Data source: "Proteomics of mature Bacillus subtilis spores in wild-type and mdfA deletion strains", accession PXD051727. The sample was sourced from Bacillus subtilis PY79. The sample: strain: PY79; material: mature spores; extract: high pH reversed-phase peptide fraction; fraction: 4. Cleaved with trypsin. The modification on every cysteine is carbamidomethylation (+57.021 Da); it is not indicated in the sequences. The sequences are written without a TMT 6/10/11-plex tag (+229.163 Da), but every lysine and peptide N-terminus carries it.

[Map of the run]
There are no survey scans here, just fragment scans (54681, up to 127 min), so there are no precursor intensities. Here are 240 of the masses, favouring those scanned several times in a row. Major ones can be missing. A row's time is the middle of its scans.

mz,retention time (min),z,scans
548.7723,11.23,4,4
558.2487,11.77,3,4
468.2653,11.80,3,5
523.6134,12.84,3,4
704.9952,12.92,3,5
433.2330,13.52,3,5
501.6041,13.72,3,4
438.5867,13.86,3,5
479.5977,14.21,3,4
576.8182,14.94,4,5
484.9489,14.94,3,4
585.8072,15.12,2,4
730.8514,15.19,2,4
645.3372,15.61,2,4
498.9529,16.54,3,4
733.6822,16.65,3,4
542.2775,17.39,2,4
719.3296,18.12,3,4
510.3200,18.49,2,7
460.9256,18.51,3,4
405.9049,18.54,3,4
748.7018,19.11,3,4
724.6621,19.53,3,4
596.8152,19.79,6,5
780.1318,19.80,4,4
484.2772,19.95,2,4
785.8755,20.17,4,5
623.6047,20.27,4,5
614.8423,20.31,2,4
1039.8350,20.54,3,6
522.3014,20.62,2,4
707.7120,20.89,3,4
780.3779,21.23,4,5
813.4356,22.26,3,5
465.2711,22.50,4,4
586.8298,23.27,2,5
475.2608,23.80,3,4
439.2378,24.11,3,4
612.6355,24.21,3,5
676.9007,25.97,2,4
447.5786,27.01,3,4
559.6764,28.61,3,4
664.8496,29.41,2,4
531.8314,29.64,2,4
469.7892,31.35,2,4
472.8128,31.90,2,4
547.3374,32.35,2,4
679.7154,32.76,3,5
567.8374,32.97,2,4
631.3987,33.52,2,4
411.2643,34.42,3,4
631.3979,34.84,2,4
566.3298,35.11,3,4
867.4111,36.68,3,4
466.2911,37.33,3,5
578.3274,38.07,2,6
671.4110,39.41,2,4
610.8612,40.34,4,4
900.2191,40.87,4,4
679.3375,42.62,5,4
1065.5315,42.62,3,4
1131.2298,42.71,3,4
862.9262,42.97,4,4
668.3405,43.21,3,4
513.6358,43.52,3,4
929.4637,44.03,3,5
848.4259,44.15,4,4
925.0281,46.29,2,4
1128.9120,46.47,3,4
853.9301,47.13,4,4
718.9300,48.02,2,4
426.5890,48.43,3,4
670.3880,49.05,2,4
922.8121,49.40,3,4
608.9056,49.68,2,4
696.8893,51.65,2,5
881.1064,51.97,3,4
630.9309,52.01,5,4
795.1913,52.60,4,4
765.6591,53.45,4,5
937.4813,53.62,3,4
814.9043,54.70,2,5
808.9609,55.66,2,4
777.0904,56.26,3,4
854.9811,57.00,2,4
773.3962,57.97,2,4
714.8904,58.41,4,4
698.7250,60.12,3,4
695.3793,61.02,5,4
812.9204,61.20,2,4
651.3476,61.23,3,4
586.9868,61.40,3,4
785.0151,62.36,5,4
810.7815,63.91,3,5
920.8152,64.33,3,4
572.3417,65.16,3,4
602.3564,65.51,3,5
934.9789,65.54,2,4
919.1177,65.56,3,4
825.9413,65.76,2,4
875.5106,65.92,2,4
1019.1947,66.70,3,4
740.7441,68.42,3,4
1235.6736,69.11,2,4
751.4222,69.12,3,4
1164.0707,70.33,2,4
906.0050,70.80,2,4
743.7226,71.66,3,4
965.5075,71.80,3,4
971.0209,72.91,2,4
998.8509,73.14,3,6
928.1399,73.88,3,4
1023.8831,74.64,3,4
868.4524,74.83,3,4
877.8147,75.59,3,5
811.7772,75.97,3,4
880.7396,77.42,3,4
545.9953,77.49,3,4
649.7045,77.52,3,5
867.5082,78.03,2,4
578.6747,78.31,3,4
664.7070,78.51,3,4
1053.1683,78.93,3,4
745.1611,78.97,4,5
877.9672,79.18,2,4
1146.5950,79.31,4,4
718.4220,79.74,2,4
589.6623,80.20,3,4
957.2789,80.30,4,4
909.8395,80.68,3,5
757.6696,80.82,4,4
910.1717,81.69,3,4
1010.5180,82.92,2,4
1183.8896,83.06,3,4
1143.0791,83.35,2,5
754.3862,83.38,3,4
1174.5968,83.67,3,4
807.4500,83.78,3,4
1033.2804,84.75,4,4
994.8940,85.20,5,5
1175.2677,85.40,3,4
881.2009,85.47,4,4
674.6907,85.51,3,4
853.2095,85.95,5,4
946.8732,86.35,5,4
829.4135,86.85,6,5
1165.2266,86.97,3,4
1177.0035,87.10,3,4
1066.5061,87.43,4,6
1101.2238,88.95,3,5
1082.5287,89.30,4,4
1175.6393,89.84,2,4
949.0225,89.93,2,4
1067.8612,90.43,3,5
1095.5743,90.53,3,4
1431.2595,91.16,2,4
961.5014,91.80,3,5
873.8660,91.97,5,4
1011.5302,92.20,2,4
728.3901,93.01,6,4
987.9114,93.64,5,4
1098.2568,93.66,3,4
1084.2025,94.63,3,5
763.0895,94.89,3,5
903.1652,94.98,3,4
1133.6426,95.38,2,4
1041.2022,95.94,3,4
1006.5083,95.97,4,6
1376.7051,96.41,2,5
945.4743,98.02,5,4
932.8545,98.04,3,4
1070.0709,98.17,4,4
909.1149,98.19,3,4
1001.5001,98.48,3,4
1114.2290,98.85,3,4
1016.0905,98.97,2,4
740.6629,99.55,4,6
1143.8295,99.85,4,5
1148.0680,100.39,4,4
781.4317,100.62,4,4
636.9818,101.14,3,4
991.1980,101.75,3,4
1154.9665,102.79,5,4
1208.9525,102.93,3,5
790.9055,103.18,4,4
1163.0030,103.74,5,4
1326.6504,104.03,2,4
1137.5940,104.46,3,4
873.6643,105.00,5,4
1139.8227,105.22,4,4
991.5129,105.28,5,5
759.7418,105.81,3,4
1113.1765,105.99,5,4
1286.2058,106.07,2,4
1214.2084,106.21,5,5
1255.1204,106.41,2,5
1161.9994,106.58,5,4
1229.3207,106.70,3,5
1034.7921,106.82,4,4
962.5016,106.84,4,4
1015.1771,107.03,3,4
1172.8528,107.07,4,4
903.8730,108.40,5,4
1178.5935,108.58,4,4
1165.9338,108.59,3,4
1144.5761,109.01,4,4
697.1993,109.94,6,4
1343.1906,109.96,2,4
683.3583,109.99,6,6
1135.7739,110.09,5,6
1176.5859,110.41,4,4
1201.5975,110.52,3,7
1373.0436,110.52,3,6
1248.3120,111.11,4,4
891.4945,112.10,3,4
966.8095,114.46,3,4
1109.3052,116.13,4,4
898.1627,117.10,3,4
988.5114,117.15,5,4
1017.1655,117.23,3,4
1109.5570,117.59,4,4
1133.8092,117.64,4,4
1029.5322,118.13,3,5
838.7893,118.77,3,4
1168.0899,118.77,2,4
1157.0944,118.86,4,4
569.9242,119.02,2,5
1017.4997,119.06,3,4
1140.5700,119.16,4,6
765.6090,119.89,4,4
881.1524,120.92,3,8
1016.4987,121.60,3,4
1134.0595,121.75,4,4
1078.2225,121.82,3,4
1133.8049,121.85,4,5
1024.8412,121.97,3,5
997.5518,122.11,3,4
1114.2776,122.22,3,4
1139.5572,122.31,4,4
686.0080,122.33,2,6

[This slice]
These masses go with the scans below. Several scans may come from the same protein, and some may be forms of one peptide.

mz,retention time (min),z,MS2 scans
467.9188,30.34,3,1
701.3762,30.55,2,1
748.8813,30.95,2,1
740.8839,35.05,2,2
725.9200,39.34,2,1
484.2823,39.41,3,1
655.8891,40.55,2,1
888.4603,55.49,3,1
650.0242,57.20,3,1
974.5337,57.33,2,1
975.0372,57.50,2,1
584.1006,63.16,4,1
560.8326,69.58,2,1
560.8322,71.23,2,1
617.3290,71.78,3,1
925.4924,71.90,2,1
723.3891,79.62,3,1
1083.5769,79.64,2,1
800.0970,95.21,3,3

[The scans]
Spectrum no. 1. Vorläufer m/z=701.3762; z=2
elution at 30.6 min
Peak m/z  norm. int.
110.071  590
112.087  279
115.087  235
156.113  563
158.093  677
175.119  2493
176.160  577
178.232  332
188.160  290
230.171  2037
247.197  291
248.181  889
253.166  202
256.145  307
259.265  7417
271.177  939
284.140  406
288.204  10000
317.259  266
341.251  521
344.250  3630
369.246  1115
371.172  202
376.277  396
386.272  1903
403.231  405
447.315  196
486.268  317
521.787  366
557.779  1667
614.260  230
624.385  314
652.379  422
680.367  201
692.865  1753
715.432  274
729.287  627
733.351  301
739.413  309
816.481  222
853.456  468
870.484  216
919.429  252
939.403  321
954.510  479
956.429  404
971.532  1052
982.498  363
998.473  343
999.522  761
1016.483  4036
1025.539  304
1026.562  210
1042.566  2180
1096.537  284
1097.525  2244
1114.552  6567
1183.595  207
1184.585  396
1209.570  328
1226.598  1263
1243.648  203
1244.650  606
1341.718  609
Top hit: RPWSNEDLR (99%)
Matched peaks:
ion	m/z
Imm-R-NH3	112.087
y1-NH3	158.093
y1	175.119
whole tag	230.171
PW-CO internal	256.145
y2-NH3	271.177
PW internal	284.140
y2	288.204
PWS internal	371.172
b1	386.272
y3	403.231
b7++	557.779
PWSNE internal	614.260
b3-NH3	652.379
parent-NH3++	692.865
PWSNED internal	729.287
y6	733.351
b4-NH3	739.413
b5-NH3	853.456
b5	870.484
y7	919.429
a6	971.532
b6-NH3	982.498
y8-H2O	998.473
b6	999.522
y8	1016.483
b7-H2O	1096.537
b7-NH3	1097.525
b7	1114.552

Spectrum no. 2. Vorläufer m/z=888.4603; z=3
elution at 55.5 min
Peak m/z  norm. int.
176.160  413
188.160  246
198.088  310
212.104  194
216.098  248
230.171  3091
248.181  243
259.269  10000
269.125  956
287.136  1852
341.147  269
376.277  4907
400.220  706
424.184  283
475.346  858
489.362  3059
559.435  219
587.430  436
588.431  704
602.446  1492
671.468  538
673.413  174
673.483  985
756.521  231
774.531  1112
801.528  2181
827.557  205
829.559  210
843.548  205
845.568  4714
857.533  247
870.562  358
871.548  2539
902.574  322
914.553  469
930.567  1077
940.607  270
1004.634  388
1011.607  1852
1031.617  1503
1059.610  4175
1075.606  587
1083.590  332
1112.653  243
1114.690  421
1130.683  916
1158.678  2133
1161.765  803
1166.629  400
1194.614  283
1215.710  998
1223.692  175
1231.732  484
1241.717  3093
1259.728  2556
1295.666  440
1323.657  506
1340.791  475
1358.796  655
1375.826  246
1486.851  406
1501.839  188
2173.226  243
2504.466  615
Top hit: DM(ox)YVLGIETSCDETAAAIVK selected as M+3 (50%)
Matched peaks:
ion	m/z
whole tag	230.171
y1	376.277
y2	475.346
y3	588.431
y6	801.528
y7	902.574
y8	1031.617

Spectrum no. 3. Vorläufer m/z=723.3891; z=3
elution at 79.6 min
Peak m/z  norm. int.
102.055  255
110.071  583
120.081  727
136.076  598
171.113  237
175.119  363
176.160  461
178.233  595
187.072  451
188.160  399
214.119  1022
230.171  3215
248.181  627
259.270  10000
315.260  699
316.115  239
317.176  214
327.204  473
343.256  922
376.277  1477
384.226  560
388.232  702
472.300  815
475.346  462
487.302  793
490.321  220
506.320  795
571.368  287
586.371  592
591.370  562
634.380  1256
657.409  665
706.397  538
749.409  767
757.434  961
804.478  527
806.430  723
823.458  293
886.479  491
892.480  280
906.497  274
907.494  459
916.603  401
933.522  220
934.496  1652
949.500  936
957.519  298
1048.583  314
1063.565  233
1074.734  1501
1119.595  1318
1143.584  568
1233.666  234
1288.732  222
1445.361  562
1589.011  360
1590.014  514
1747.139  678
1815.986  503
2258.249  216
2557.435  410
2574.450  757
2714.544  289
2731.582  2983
Top hit: LYQN(deam)GQIGEEFAVVGVGR selected as M+2 (90%)
Matched peaks:
ion	m/z
Imm-E	102.055
Imm-F	120.081
Imm-Y	136.076
y1	175.119
GVG internal	214.119
whole tag	230.171
a1	315.260
GEE internal	316.115
AVVG internal	327.204
b1	343.256
y4	388.232
y5	487.302
b2	506.320
y6	586.371
b3	634.380
y7	657.409
b4	749.409
y8	804.478
b5	806.430
a6	906.497
a6 isotope	907.494
y9	933.522
b6	934.496
y11	1119.595

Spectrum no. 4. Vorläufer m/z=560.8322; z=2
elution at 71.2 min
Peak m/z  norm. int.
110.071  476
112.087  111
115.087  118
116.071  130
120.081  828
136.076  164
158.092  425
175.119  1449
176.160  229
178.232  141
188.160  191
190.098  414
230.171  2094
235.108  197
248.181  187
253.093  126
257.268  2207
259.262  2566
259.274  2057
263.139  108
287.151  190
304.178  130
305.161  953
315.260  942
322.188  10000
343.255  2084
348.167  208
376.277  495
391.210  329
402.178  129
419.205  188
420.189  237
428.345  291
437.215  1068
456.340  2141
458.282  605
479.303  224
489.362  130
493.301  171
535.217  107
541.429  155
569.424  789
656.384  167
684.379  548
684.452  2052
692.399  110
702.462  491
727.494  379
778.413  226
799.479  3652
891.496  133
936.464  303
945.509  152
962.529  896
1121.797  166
Top hit: LLIDN(deam)FR (99%)
Matched peaks:
ion	m/z
Imm-R-NH3	112.087
Imm-F	120.081
y1-NH3	158.092
y1	175.119
whole tag	230.171
y2-H2O	304.178
y2-NH3	305.161
a1	315.260
y2	322.188
b1	343.255
y3-H2O	419.205
y3-NH3	420.189
a2	428.345
y3	437.215
b2	456.340
y4-NH3	535.217
a3	541.429
b3	569.424
b4	684.452
y6	778.413
b5	799.479

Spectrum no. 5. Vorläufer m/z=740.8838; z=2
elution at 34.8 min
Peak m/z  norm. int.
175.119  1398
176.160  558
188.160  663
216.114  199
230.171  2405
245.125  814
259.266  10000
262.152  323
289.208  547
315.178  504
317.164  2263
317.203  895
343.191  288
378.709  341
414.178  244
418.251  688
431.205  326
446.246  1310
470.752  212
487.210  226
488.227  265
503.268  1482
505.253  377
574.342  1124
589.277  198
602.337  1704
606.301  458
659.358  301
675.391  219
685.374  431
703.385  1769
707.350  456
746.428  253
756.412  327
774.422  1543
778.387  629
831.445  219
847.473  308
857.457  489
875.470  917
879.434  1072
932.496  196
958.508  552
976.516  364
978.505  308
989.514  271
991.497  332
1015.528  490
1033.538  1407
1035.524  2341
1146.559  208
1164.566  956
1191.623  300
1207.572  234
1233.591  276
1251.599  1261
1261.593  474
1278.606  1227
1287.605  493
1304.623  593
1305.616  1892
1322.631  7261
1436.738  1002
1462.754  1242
Top hit: SEGVTATTGWSR (99%)
Matched peaks:
ion	m/z
y1	175.119
whole tag	230.171
y2-NH3	245.125
y2	262.152
a1	289.208
b1	317.203
a2	418.251
y3-NH3	431.205
b2	446.246
y4-NH3	488.227
b3	503.268
y4	505.253
a4	574.342
y5-NH3	589.277
b4	602.337
y5	606.301
a5	675.391
b5-H2O	685.374
b5	703.385
y6	707.350
a6	746.428
b6-H2O	756.412
b6	774.422
y7	778.387
a7	847.473
b7-H2O	857.457
b7	875.470
y8	879.434
b8-H2O	958.508
b8	976.516
y9	978.505
b9-H2O	1015.528
b9	1033.538
y10	1035.524
y11-H2O	1146.559
y11	1164.566

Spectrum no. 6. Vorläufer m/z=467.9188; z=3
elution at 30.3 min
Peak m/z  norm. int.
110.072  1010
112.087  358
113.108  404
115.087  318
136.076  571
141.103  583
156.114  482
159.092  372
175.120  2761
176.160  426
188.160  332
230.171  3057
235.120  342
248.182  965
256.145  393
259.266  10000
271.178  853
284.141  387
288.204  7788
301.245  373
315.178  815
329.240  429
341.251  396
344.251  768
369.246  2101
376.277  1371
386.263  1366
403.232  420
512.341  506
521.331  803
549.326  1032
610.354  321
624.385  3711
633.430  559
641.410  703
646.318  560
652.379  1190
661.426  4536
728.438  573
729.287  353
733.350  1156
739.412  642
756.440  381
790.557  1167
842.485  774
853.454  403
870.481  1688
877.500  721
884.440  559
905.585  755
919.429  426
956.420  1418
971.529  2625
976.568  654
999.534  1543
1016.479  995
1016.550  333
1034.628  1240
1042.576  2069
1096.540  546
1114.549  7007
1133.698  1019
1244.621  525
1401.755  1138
The same neutral mass as scan 1, at another charge and at about the same time. Recurring here: scan 1's b5, b7, y1, y2, y3, y6, y7 and y8.
Top hit: RPWSNEDLR (99%)
Matched peaks:
ion	m/z
Imm-R-NH3	112.087
Imm-W	159.092
y1	175.120
whole tag	230.171
y2-NH3	271.178
y2	288.204
y3	403.232
a3	641.410
y5	646.318
b3-NH3	652.379
PWSNED internal	729.287
y6	733.350
b4-NH3	739.412
b4	756.440
a5	842.485
b5-NH3	853.454
b5	870.481
y7	919.429
y8	1016.479
b7-H2O	1096.540
b7	1114.549
parent	1401.755

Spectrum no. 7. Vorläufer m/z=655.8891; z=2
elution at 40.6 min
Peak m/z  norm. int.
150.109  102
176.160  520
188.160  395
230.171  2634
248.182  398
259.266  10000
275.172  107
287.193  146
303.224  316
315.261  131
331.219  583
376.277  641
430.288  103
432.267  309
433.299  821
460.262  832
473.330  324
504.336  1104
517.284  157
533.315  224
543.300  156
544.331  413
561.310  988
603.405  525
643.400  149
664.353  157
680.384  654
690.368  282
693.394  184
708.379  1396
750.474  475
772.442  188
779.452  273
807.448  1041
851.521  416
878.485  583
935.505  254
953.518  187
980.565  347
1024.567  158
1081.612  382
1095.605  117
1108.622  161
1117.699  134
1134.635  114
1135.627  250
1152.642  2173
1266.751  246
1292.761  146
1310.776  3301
Top hit: TETFVAGK (99%)
Matched peaks:
ion	m/z
whole tag	230.171
a1	303.224
b1	331.219
y1	376.277
a2	432.267
y2	433.299
b2	460.262
y3	504.336
a3	533.315
b3-H2O	543.300
b3	561.310
y4	603.405
a4	680.384
b4-H2O	690.368
b4	708.379
y5	750.474
a5	779.452
b5	807.448
y6	851.521
b6	878.485
b7	935.505
y7	980.565
parent	1310.776

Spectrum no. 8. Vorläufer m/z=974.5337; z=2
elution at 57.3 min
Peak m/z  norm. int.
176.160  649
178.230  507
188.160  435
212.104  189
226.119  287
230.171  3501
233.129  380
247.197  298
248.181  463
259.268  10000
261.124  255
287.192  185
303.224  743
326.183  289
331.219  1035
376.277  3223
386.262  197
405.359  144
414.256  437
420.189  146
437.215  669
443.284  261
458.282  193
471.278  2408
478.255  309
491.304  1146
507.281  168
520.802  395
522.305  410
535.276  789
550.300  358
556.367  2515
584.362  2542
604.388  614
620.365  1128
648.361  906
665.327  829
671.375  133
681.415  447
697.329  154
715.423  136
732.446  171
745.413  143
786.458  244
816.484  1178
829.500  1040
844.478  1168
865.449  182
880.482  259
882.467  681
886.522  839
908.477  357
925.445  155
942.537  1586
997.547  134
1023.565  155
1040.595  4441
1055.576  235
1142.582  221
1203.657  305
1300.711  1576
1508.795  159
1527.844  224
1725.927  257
Top hit: TM(ox)GLPYPGGPQIDK (99%)
Matched peaks:
ion	m/z
PGG internal	212.104
whole tag	230.171
a1	303.224
b1	331.219
y1	376.277
b2-CH4SO	414.256
PGGPQ internal	437.215
b3-CH4SO	471.278
b2	478.255
y2	491.304
a3	507.281
y8++	520.802
b3	535.276
PGGPQI internal	550.300
b4-CH4SO	584.362
y3	604.388
a4	620.365
b4	648.361
b5-CH4SO	681.415
y4-NH3	715.423
y4	732.446
b5	745.413
y5	829.500
b6-CH4SO	844.478
a6	880.482
y6	886.522
b6	908.477
parent-CH4SO++	942.537
y8-NH3	1023.565
y8	1040.595
b9-CH4SO	1055.576
y9	1203.657
y10	1300.711
b13-CH4SO	1508.795

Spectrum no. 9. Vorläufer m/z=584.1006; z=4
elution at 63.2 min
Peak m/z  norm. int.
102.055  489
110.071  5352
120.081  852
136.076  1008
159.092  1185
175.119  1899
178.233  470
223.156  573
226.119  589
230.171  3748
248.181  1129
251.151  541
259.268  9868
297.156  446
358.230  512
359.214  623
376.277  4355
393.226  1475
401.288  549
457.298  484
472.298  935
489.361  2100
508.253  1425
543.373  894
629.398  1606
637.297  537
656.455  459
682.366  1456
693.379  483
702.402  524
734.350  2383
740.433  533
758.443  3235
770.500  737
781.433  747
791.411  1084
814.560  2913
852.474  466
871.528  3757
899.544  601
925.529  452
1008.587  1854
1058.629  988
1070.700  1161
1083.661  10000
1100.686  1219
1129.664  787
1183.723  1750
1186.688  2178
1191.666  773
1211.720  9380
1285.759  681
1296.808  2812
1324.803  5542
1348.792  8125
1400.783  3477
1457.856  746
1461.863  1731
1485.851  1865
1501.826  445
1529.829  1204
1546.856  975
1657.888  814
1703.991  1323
Top hit: QVKPGDQLHLEVEIIR selected as M+1 (99%)
Matched peaks:
ion	m/z
Imm-E	102.055
Imm-H	110.071
y1	175.119
LH-CO internal	223.156
whole tag	230.171
LH internal	251.151
b1	358.230
y3	401.288
b2	457.298
y5	629.398
y6-H2O	740.433
y6	758.443
b3	814.560
y7	871.528
y8	1008.587
b6	1083.661
a7	1183.723
b7	1211.720
a8	1296.808
b8	1324.803
b9	1461.863
b11	1703.991

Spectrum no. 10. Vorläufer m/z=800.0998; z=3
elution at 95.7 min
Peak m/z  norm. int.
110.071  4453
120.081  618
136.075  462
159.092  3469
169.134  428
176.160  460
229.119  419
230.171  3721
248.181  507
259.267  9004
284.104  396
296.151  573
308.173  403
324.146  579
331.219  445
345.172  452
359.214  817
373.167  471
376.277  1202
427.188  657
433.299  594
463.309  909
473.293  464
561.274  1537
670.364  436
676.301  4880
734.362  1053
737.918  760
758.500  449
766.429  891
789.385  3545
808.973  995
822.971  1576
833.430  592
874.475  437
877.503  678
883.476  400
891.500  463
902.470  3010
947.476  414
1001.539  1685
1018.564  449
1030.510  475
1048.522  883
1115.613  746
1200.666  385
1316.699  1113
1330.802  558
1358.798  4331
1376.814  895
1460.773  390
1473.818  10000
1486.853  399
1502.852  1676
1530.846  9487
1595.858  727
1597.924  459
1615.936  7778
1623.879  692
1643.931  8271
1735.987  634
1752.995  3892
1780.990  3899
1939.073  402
Top hit: ESDDLLVKDGLHWWNI (99%)
Matched peaks:
ion	m/z
Imm-H	110.071
Imm-W	159.092
y2-NH3	229.119
whole tag	230.171
HW-CO internal	296.151
GLH internal	308.173
HW internal	324.146
a1	331.219
WW-CO internal	345.172
b1	359.214
WW internal	373.167
KD internal	473.293
b3	561.274
b4	676.301
b5	789.385
a6	874.475
b6	902.470
b7	1001.539
a8	1330.802
b8	1358.798
b9	1473.818
a10	1502.852
b10	1530.846
a11	1615.936
b11	1643.931
a12	1752.995
b12	1780.990

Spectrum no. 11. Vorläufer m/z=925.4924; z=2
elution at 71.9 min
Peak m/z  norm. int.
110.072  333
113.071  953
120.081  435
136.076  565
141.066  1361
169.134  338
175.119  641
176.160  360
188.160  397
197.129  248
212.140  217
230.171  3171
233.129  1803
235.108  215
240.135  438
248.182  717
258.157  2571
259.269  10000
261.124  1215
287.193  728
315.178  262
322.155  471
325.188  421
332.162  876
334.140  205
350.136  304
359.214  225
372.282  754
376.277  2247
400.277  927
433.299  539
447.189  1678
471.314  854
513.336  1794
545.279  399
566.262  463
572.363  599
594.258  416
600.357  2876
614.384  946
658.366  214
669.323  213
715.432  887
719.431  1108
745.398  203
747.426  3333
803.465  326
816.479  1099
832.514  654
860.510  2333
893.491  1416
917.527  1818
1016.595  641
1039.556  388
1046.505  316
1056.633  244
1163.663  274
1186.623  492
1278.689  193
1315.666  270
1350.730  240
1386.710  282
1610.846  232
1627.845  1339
Top hit: GLAEFIPVQSAADM(ox)R (99%)
Matched peaks:
ion	m/z
Imm-F	120.081
y1	175.119
whole tag	230.171
y2-CH4SO	258.157
b1	287.193
y2	322.155
PVQ internal	325.188
a2	372.282
b2	400.277
b3	471.314
a4	572.363
b4	600.357
a5	719.431
b5	747.426
a6	832.514
b6	860.510
parent-CH4SO++	893.491
y10-CH4SO	1039.556
b8	1056.633
y11-CH4SO	1186.623
y12-CH4SO	1315.666
y13-CH4SO	1386.710
Probable co-eluting peptide: EGEISWDSPWGK [z=2] - y1 376.277, y2 433.299, b3 545.279, b4 658.366, b5 745.398, y5 803.465, b7 1046.505

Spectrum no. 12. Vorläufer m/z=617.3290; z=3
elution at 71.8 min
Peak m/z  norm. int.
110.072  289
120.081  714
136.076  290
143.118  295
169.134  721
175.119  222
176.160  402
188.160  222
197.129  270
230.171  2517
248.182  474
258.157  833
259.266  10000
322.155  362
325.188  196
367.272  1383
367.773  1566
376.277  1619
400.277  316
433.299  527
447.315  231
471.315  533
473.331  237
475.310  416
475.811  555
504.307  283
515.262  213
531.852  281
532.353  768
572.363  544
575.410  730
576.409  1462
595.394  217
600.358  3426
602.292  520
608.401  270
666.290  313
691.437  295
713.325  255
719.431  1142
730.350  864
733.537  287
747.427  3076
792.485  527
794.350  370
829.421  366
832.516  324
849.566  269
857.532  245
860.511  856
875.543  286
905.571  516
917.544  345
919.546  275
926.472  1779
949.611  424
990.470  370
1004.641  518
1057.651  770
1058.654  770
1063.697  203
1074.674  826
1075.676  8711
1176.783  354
The same neutral mass as scan 11, at another charge and at about the same time. Recurring here: that scan's b2, b3, b4, b5, b6, y1 and y2.
Top hit: GLAEFIPVQSAADM(ox)R (99%)
Matched peaks:
ion	m/z
Imm-F	120.081
y1	175.119
whole tag	230.171
y2-CH4SO	258.157
y2	322.155
b2	400.277
b3	471.315
y5-CH4SO	515.262
a4	572.363
b4	600.358
y6-CH4SO	602.292
y6	666.290
a5	719.431
y7-CH4SO	730.350
b5	747.427
y7	794.350
y8-CH4SO	829.421
a6	832.516
b6	860.511
y9-CH4SO	926.472
y9	990.470

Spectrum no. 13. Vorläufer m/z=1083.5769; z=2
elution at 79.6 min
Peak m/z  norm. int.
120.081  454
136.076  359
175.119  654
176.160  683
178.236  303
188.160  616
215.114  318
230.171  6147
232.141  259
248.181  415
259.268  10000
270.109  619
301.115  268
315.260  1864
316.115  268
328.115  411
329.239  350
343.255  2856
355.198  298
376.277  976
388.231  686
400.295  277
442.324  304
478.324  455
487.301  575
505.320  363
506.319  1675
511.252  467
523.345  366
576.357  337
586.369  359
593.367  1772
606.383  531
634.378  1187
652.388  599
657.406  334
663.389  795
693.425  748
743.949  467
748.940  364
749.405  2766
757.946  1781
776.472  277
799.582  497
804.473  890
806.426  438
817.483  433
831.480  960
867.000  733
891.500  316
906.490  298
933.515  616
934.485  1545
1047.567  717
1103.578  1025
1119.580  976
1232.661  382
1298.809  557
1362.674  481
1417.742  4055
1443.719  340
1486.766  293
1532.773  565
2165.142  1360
Top hit: LYQN(deam)GQIGEEFAVVGVGR (99%)
Matched peaks:
ion	m/z
Imm-F	120.081
Imm-Y	136.076
y1	175.119
y2-NH3	215.114
whole tag	230.171
y2	232.141
QN(deam)G internal	301.115
a1	315.260
GEE internal	316.115
b1	343.255
y4	388.231
a2	478.324
y5	487.301
b2	506.319
y6	586.369
a3	606.383
b3	634.378
y7	657.406
b4	749.405
y8	804.473
b5	806.426
a6	906.490
y9	933.515
b6	934.485
b7	1047.567
y11	1119.580
y12	1232.661
b10	1362.674
y14	1417.742
y15	1532.773

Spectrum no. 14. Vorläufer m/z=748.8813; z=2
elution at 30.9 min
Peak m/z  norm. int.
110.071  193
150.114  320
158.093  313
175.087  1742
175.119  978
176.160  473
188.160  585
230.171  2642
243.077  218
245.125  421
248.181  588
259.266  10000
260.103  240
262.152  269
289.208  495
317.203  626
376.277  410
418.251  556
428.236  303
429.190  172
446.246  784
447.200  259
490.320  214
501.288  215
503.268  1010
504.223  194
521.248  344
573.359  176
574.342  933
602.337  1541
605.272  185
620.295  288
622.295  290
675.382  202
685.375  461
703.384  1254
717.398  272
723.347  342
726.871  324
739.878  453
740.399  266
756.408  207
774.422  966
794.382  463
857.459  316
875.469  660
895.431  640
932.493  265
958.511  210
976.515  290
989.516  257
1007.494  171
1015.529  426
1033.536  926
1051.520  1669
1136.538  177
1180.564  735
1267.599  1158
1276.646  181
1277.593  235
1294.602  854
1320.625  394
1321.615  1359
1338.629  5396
Relative to scan 5, this peptide measures about 16.00 Da heavier. Shared peaks include scan 5's b4, b5, b6, b7, b8, b9, y1 and y2. Moved by the same mass: scan 5's y4 to 521.248, y5 to 622.295, y6 to 723.347, y7 to 794.382, y8 to 895.431.
Top hit: SEGVTATTGW(ox)SR (90%)
Matched peaks:
ion	m/z
y1-NH3	158.093
y1	175.119
whole tag	230.171
y2-NH3	245.125
y2	262.152
a1	289.208
b1	317.203
a2	418.251
b2-H2O	428.236
b2	446.246
y3-NH3	447.200
b3	503.268
y4-NH3	504.223
y4	521.248
a4	574.342
b4	602.337
y5-NH3	605.272
y5	622.295
b5-H2O	685.375
b5	703.384
y6	723.347
parent-H2O++	739.878
b6-H2O	756.408
b6	774.422
y7	794.382
b7-H2O	857.459
b7	875.469
y8	895.431
b8-H2O	958.511
b8	976.515
b9-H2O	1015.529
b9	1033.536
y10	1051.520
y11	1180.564

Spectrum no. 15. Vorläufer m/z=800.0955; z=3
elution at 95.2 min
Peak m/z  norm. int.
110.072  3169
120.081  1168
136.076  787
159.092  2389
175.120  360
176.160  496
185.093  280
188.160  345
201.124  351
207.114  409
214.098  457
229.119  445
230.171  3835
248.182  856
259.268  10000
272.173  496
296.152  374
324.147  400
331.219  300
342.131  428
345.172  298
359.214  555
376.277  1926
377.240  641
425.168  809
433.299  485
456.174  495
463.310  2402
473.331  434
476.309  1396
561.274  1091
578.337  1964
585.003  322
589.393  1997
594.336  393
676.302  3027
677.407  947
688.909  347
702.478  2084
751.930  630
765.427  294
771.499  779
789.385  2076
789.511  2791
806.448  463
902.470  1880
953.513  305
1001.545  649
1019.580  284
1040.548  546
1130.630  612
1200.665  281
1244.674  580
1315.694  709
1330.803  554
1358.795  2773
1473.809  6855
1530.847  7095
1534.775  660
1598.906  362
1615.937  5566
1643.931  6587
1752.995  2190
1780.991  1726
Same precursor as scan 10. Recurring here: scan 10's b4, b5, b6, b7, b8, b10, b11 and b12.
Top hit: ESDDLLVKDGLHWWNI (99%)
Matched peaks:
ion	m/z
Imm-H	110.072
Imm-W	159.092
y2-NH3	229.119
whole tag	230.171
HW-CO internal	296.152
HW internal	324.147
a1	331.219
b1	359.214
b3	561.274
b4	676.302
b5	789.385
b6	902.470
b7	1001.545
a8	1330.803
b8	1358.795
b10	1530.847
a11	1615.937
b11	1643.931
a12	1752.995
b12	1780.991

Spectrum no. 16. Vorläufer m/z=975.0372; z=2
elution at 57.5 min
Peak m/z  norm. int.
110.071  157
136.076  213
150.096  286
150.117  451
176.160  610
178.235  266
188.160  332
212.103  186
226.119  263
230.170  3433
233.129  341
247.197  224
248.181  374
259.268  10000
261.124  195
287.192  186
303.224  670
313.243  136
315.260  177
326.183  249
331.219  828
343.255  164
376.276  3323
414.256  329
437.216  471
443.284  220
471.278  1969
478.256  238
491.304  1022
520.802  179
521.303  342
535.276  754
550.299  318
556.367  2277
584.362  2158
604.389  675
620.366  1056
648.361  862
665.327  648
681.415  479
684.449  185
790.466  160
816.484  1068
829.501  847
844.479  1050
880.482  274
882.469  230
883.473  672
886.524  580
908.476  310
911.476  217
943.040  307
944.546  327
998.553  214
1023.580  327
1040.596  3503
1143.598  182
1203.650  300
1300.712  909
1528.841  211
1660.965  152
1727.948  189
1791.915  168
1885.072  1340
Top hit: TM(ox)GLPYPGGPQIDK selected as M+1 (99%)
Matched peaks:
ion	m/z
Imm-Y	136.076
PGG internal	212.103
whole tag	230.170
a1	303.224
b1	331.219
y1	376.276
b2-CH4SO	414.256
PGGPQ internal	437.216
b3-CH4SO	471.278
b2	478.256
y2	491.304
y8++	520.802
y8++ isotope	521.303
b3	535.276
PGGPQI internal	550.299
b4-CH4SO	584.362
y3	604.389
a4	620.366
b4	648.361
b5-CH4SO	681.415
y5	829.501
b6-CH4SO	844.479
a6	880.482
y6	886.524
b6	908.476
b8-CH4SO	998.553
y8	1040.596
y9	1203.650
y10	1300.712

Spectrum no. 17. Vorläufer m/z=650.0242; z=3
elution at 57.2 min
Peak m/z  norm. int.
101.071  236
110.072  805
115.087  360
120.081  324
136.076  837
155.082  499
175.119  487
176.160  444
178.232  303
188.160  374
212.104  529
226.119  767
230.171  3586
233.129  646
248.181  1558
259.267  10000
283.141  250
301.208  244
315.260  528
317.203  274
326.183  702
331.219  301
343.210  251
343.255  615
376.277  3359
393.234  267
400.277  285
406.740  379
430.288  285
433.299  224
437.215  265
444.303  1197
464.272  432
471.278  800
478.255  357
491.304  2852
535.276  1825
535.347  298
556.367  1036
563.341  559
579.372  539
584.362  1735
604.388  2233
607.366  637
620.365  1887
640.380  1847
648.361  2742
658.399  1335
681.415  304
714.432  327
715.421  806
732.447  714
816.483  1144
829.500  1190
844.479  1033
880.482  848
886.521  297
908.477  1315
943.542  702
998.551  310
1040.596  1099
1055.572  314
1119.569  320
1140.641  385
Same neutral mass as scan 8, in a different charge state and at about the same time. The peaks in common include that scan's b6, y1, y2, y3, y4, y5, y6 and y8.
Top hit: TM(ox)GLPYPGGPQIDK (99%)
Matched peaks:
ion	m/z
Imm-Q	101.071
Imm-Y	136.076
PGG internal	212.104
whole tag	230.171
GPQ internal	283.141
b1	331.219
y1	376.277
y5-NH3++	406.740
PGGPQ internal	437.215
b3-CH4SO	471.278
b2	478.255
y2	491.304
b3	535.276
b4-CH4SO	584.362
y3	604.388
a4	620.365
b4	648.361
b5-CH4SO	681.415
y4-H2O	714.432
y4-NH3	715.421
y4	732.447
y5	829.500
b6-CH4SO	844.479
a6	880.482
y6	886.521
b6	908.477
y7	943.542
b8-CH4SO	998.551
y8	1040.596
b9-CH4SO	1055.572
b9	1119.569

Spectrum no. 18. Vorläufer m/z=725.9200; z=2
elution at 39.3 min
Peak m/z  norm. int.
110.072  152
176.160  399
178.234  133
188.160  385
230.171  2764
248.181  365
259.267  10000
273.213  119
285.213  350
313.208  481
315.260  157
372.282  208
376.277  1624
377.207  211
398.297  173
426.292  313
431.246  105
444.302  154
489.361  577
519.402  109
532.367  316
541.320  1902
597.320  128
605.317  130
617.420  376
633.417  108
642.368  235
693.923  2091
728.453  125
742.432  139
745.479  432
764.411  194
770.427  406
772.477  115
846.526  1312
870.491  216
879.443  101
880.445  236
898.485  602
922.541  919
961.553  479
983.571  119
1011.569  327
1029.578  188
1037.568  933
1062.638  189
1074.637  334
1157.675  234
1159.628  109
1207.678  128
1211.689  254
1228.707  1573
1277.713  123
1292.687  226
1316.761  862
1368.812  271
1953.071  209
Top hit: M(ox)LDTQQIK (99%)
Matched peaks:
ion	m/z
whole tag	230.171
y1	376.277
b1	377.207
b2-CH4SO	426.292
y2	489.361
b3-CH4SO	541.320
b3	605.317
y3	617.420
b4-CH4SO	642.368
parent-CH4SO++	693.923
y4-NH3	728.453
y4	745.479
b5-CH4SO	770.427
y5	846.526
b6-CH4SO	898.485
y6	961.553
b7-CH4SO	1011.569
y7	1074.637
Probable co-eluting peptide: GKYDDIGTSM(ox)TGVK [z=3] - y3 532.367, y4 633.417, b4 922.541, b5 1037.568, b7 1207.678

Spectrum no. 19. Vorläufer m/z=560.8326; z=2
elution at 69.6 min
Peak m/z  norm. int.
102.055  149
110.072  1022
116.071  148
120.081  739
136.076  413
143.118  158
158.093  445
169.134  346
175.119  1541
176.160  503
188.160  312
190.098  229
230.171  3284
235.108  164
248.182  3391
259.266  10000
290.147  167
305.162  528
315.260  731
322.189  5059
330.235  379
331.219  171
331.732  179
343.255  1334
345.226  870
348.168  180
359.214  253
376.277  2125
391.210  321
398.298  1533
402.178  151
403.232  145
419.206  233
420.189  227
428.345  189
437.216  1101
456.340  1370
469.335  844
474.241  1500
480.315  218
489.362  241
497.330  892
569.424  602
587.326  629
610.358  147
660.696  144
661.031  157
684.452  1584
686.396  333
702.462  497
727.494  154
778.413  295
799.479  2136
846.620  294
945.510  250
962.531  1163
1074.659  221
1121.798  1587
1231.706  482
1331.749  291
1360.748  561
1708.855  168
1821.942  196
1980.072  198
The same precursor as scan 4, but 2 min earlier. The peaks in common include that scan's b2, b3, b4, b5, y1, y2, y3 and y6.
Top hit: LLIDN(deam)FR (99%)
Matched peaks:
ion	m/z
Imm-F	120.081
y1-NH3	158.093
y1	175.119
whole tag	230.171
y2-NH3	305.162
a1	315.260
y2	322.189
b1	343.255
y3-H2O	419.206
y3-NH3	420.189
a2	428.345
y3	437.216
b2	456.340
b3	569.424
b4	684.452
y6	778.413
b5	799.479

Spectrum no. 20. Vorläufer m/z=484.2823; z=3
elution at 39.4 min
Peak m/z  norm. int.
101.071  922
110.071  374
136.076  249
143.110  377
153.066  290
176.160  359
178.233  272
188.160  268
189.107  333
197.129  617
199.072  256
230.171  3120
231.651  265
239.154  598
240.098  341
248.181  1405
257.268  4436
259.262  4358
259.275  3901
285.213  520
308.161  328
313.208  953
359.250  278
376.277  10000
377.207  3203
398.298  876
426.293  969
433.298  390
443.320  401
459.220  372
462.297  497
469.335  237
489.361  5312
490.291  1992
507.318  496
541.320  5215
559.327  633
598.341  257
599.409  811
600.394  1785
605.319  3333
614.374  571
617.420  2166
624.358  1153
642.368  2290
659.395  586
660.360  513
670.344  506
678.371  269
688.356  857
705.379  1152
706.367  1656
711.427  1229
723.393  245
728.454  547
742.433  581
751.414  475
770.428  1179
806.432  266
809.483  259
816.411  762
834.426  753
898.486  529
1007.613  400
The same neutral mass as scan 18, at another charge and at about the same time. The peaks in common include scan 18's b1, b3, y1, y2 and y3.
Top hit: M(ox)LDTQQIK (99%)
Matched peaks:
ion	m/z
Imm-Q	101.071
whole tag	230.171
y1-NH3	359.250
y1	376.277
b1	377.207
b2-CH4SO	426.293
a2	462.297
y2	489.361
b2	490.291
b3-CH4SO	541.320
y3-H2O	599.409
y3-NH3	600.394
b3	605.319
y3	617.420
b4-CH4SO	642.368
a4	678.371
b4-H2O	688.356
b4	706.367
y4-NH3	728.454
b5-CH4SO	770.428
a5	806.432
b5-H2O	816.411
b5	834.426
b6-CH4SO	898.486

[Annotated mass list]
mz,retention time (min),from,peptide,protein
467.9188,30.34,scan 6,RPWSNEDLR,zwf
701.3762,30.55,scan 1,RPWSNEDLR,zwf
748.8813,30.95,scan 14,SEGVTATTGW(ox)SR,zwf
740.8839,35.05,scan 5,SEGVTATTGWSR,zwf
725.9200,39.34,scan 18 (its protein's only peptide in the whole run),M(ox)LDTQQIK,fabZ (rests on one peptide)
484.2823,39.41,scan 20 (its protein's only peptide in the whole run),M(ox)LDTQQIK,fabZ (rests on one peptide)
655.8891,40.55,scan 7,TETFVAGK,zwf
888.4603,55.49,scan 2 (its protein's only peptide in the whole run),DM(ox)YVLGIETSCDETAAAIVK selected as M+3 (uncertain),"tsaD, if the peptide is right (rests on one peptide)"
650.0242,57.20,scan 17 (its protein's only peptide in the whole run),TM(ox)GLPYPGGPQIDK,tsaD (rests on one peptide)
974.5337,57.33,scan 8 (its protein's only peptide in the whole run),TM(ox)GLPYPGGPQIDK,tsaD (rests on one peptide)
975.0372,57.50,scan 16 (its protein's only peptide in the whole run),TM(ox)GLPYPGGPQIDK selected as M+1,tsaD (rests on one peptide)
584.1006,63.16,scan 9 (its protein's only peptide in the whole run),QVKPGDQLHLEVEIIR selected as M+1,fabZ (rests on one peptide)
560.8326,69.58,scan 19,LLIDN(deam)FR,zwf
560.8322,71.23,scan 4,LLIDN(deam)FR,zwf
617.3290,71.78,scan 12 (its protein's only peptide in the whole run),GLAEFIPVQSAADM(ox)R,coaBC (rests on one peptide)
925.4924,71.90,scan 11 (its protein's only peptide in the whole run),GLAEFIPVQSAADM(ox)R,coaBC (rests on one peptide)
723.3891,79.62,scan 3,LYQN(deam)GQIGEEFAVVGVGR selected as M+2,zwf
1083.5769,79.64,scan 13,LYQN(deam)GQIGEEFAVVGVGR,zwf
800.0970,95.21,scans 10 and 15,ESDDLLVKDGLHWWNI,zwf

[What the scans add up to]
- Scans 1, 3, 4, 5, 6, 7, 10, 13, 14, 15 and 19: 6 peptides of Glucose-6-phosphate 1-dehydrogenase (zwf, P54547). These scans cover residues 32-58, 133-144, 315-329 and 474-489 of its 489 residues.
- Scans 9, 18 and 20: 2 peptides of 3-hydroxyacyl-[acyl-carrier-protein] dehydratase FabZ (fabZ, P94584). These scans cover residues 1-8 and 96-111 of its 141 residues.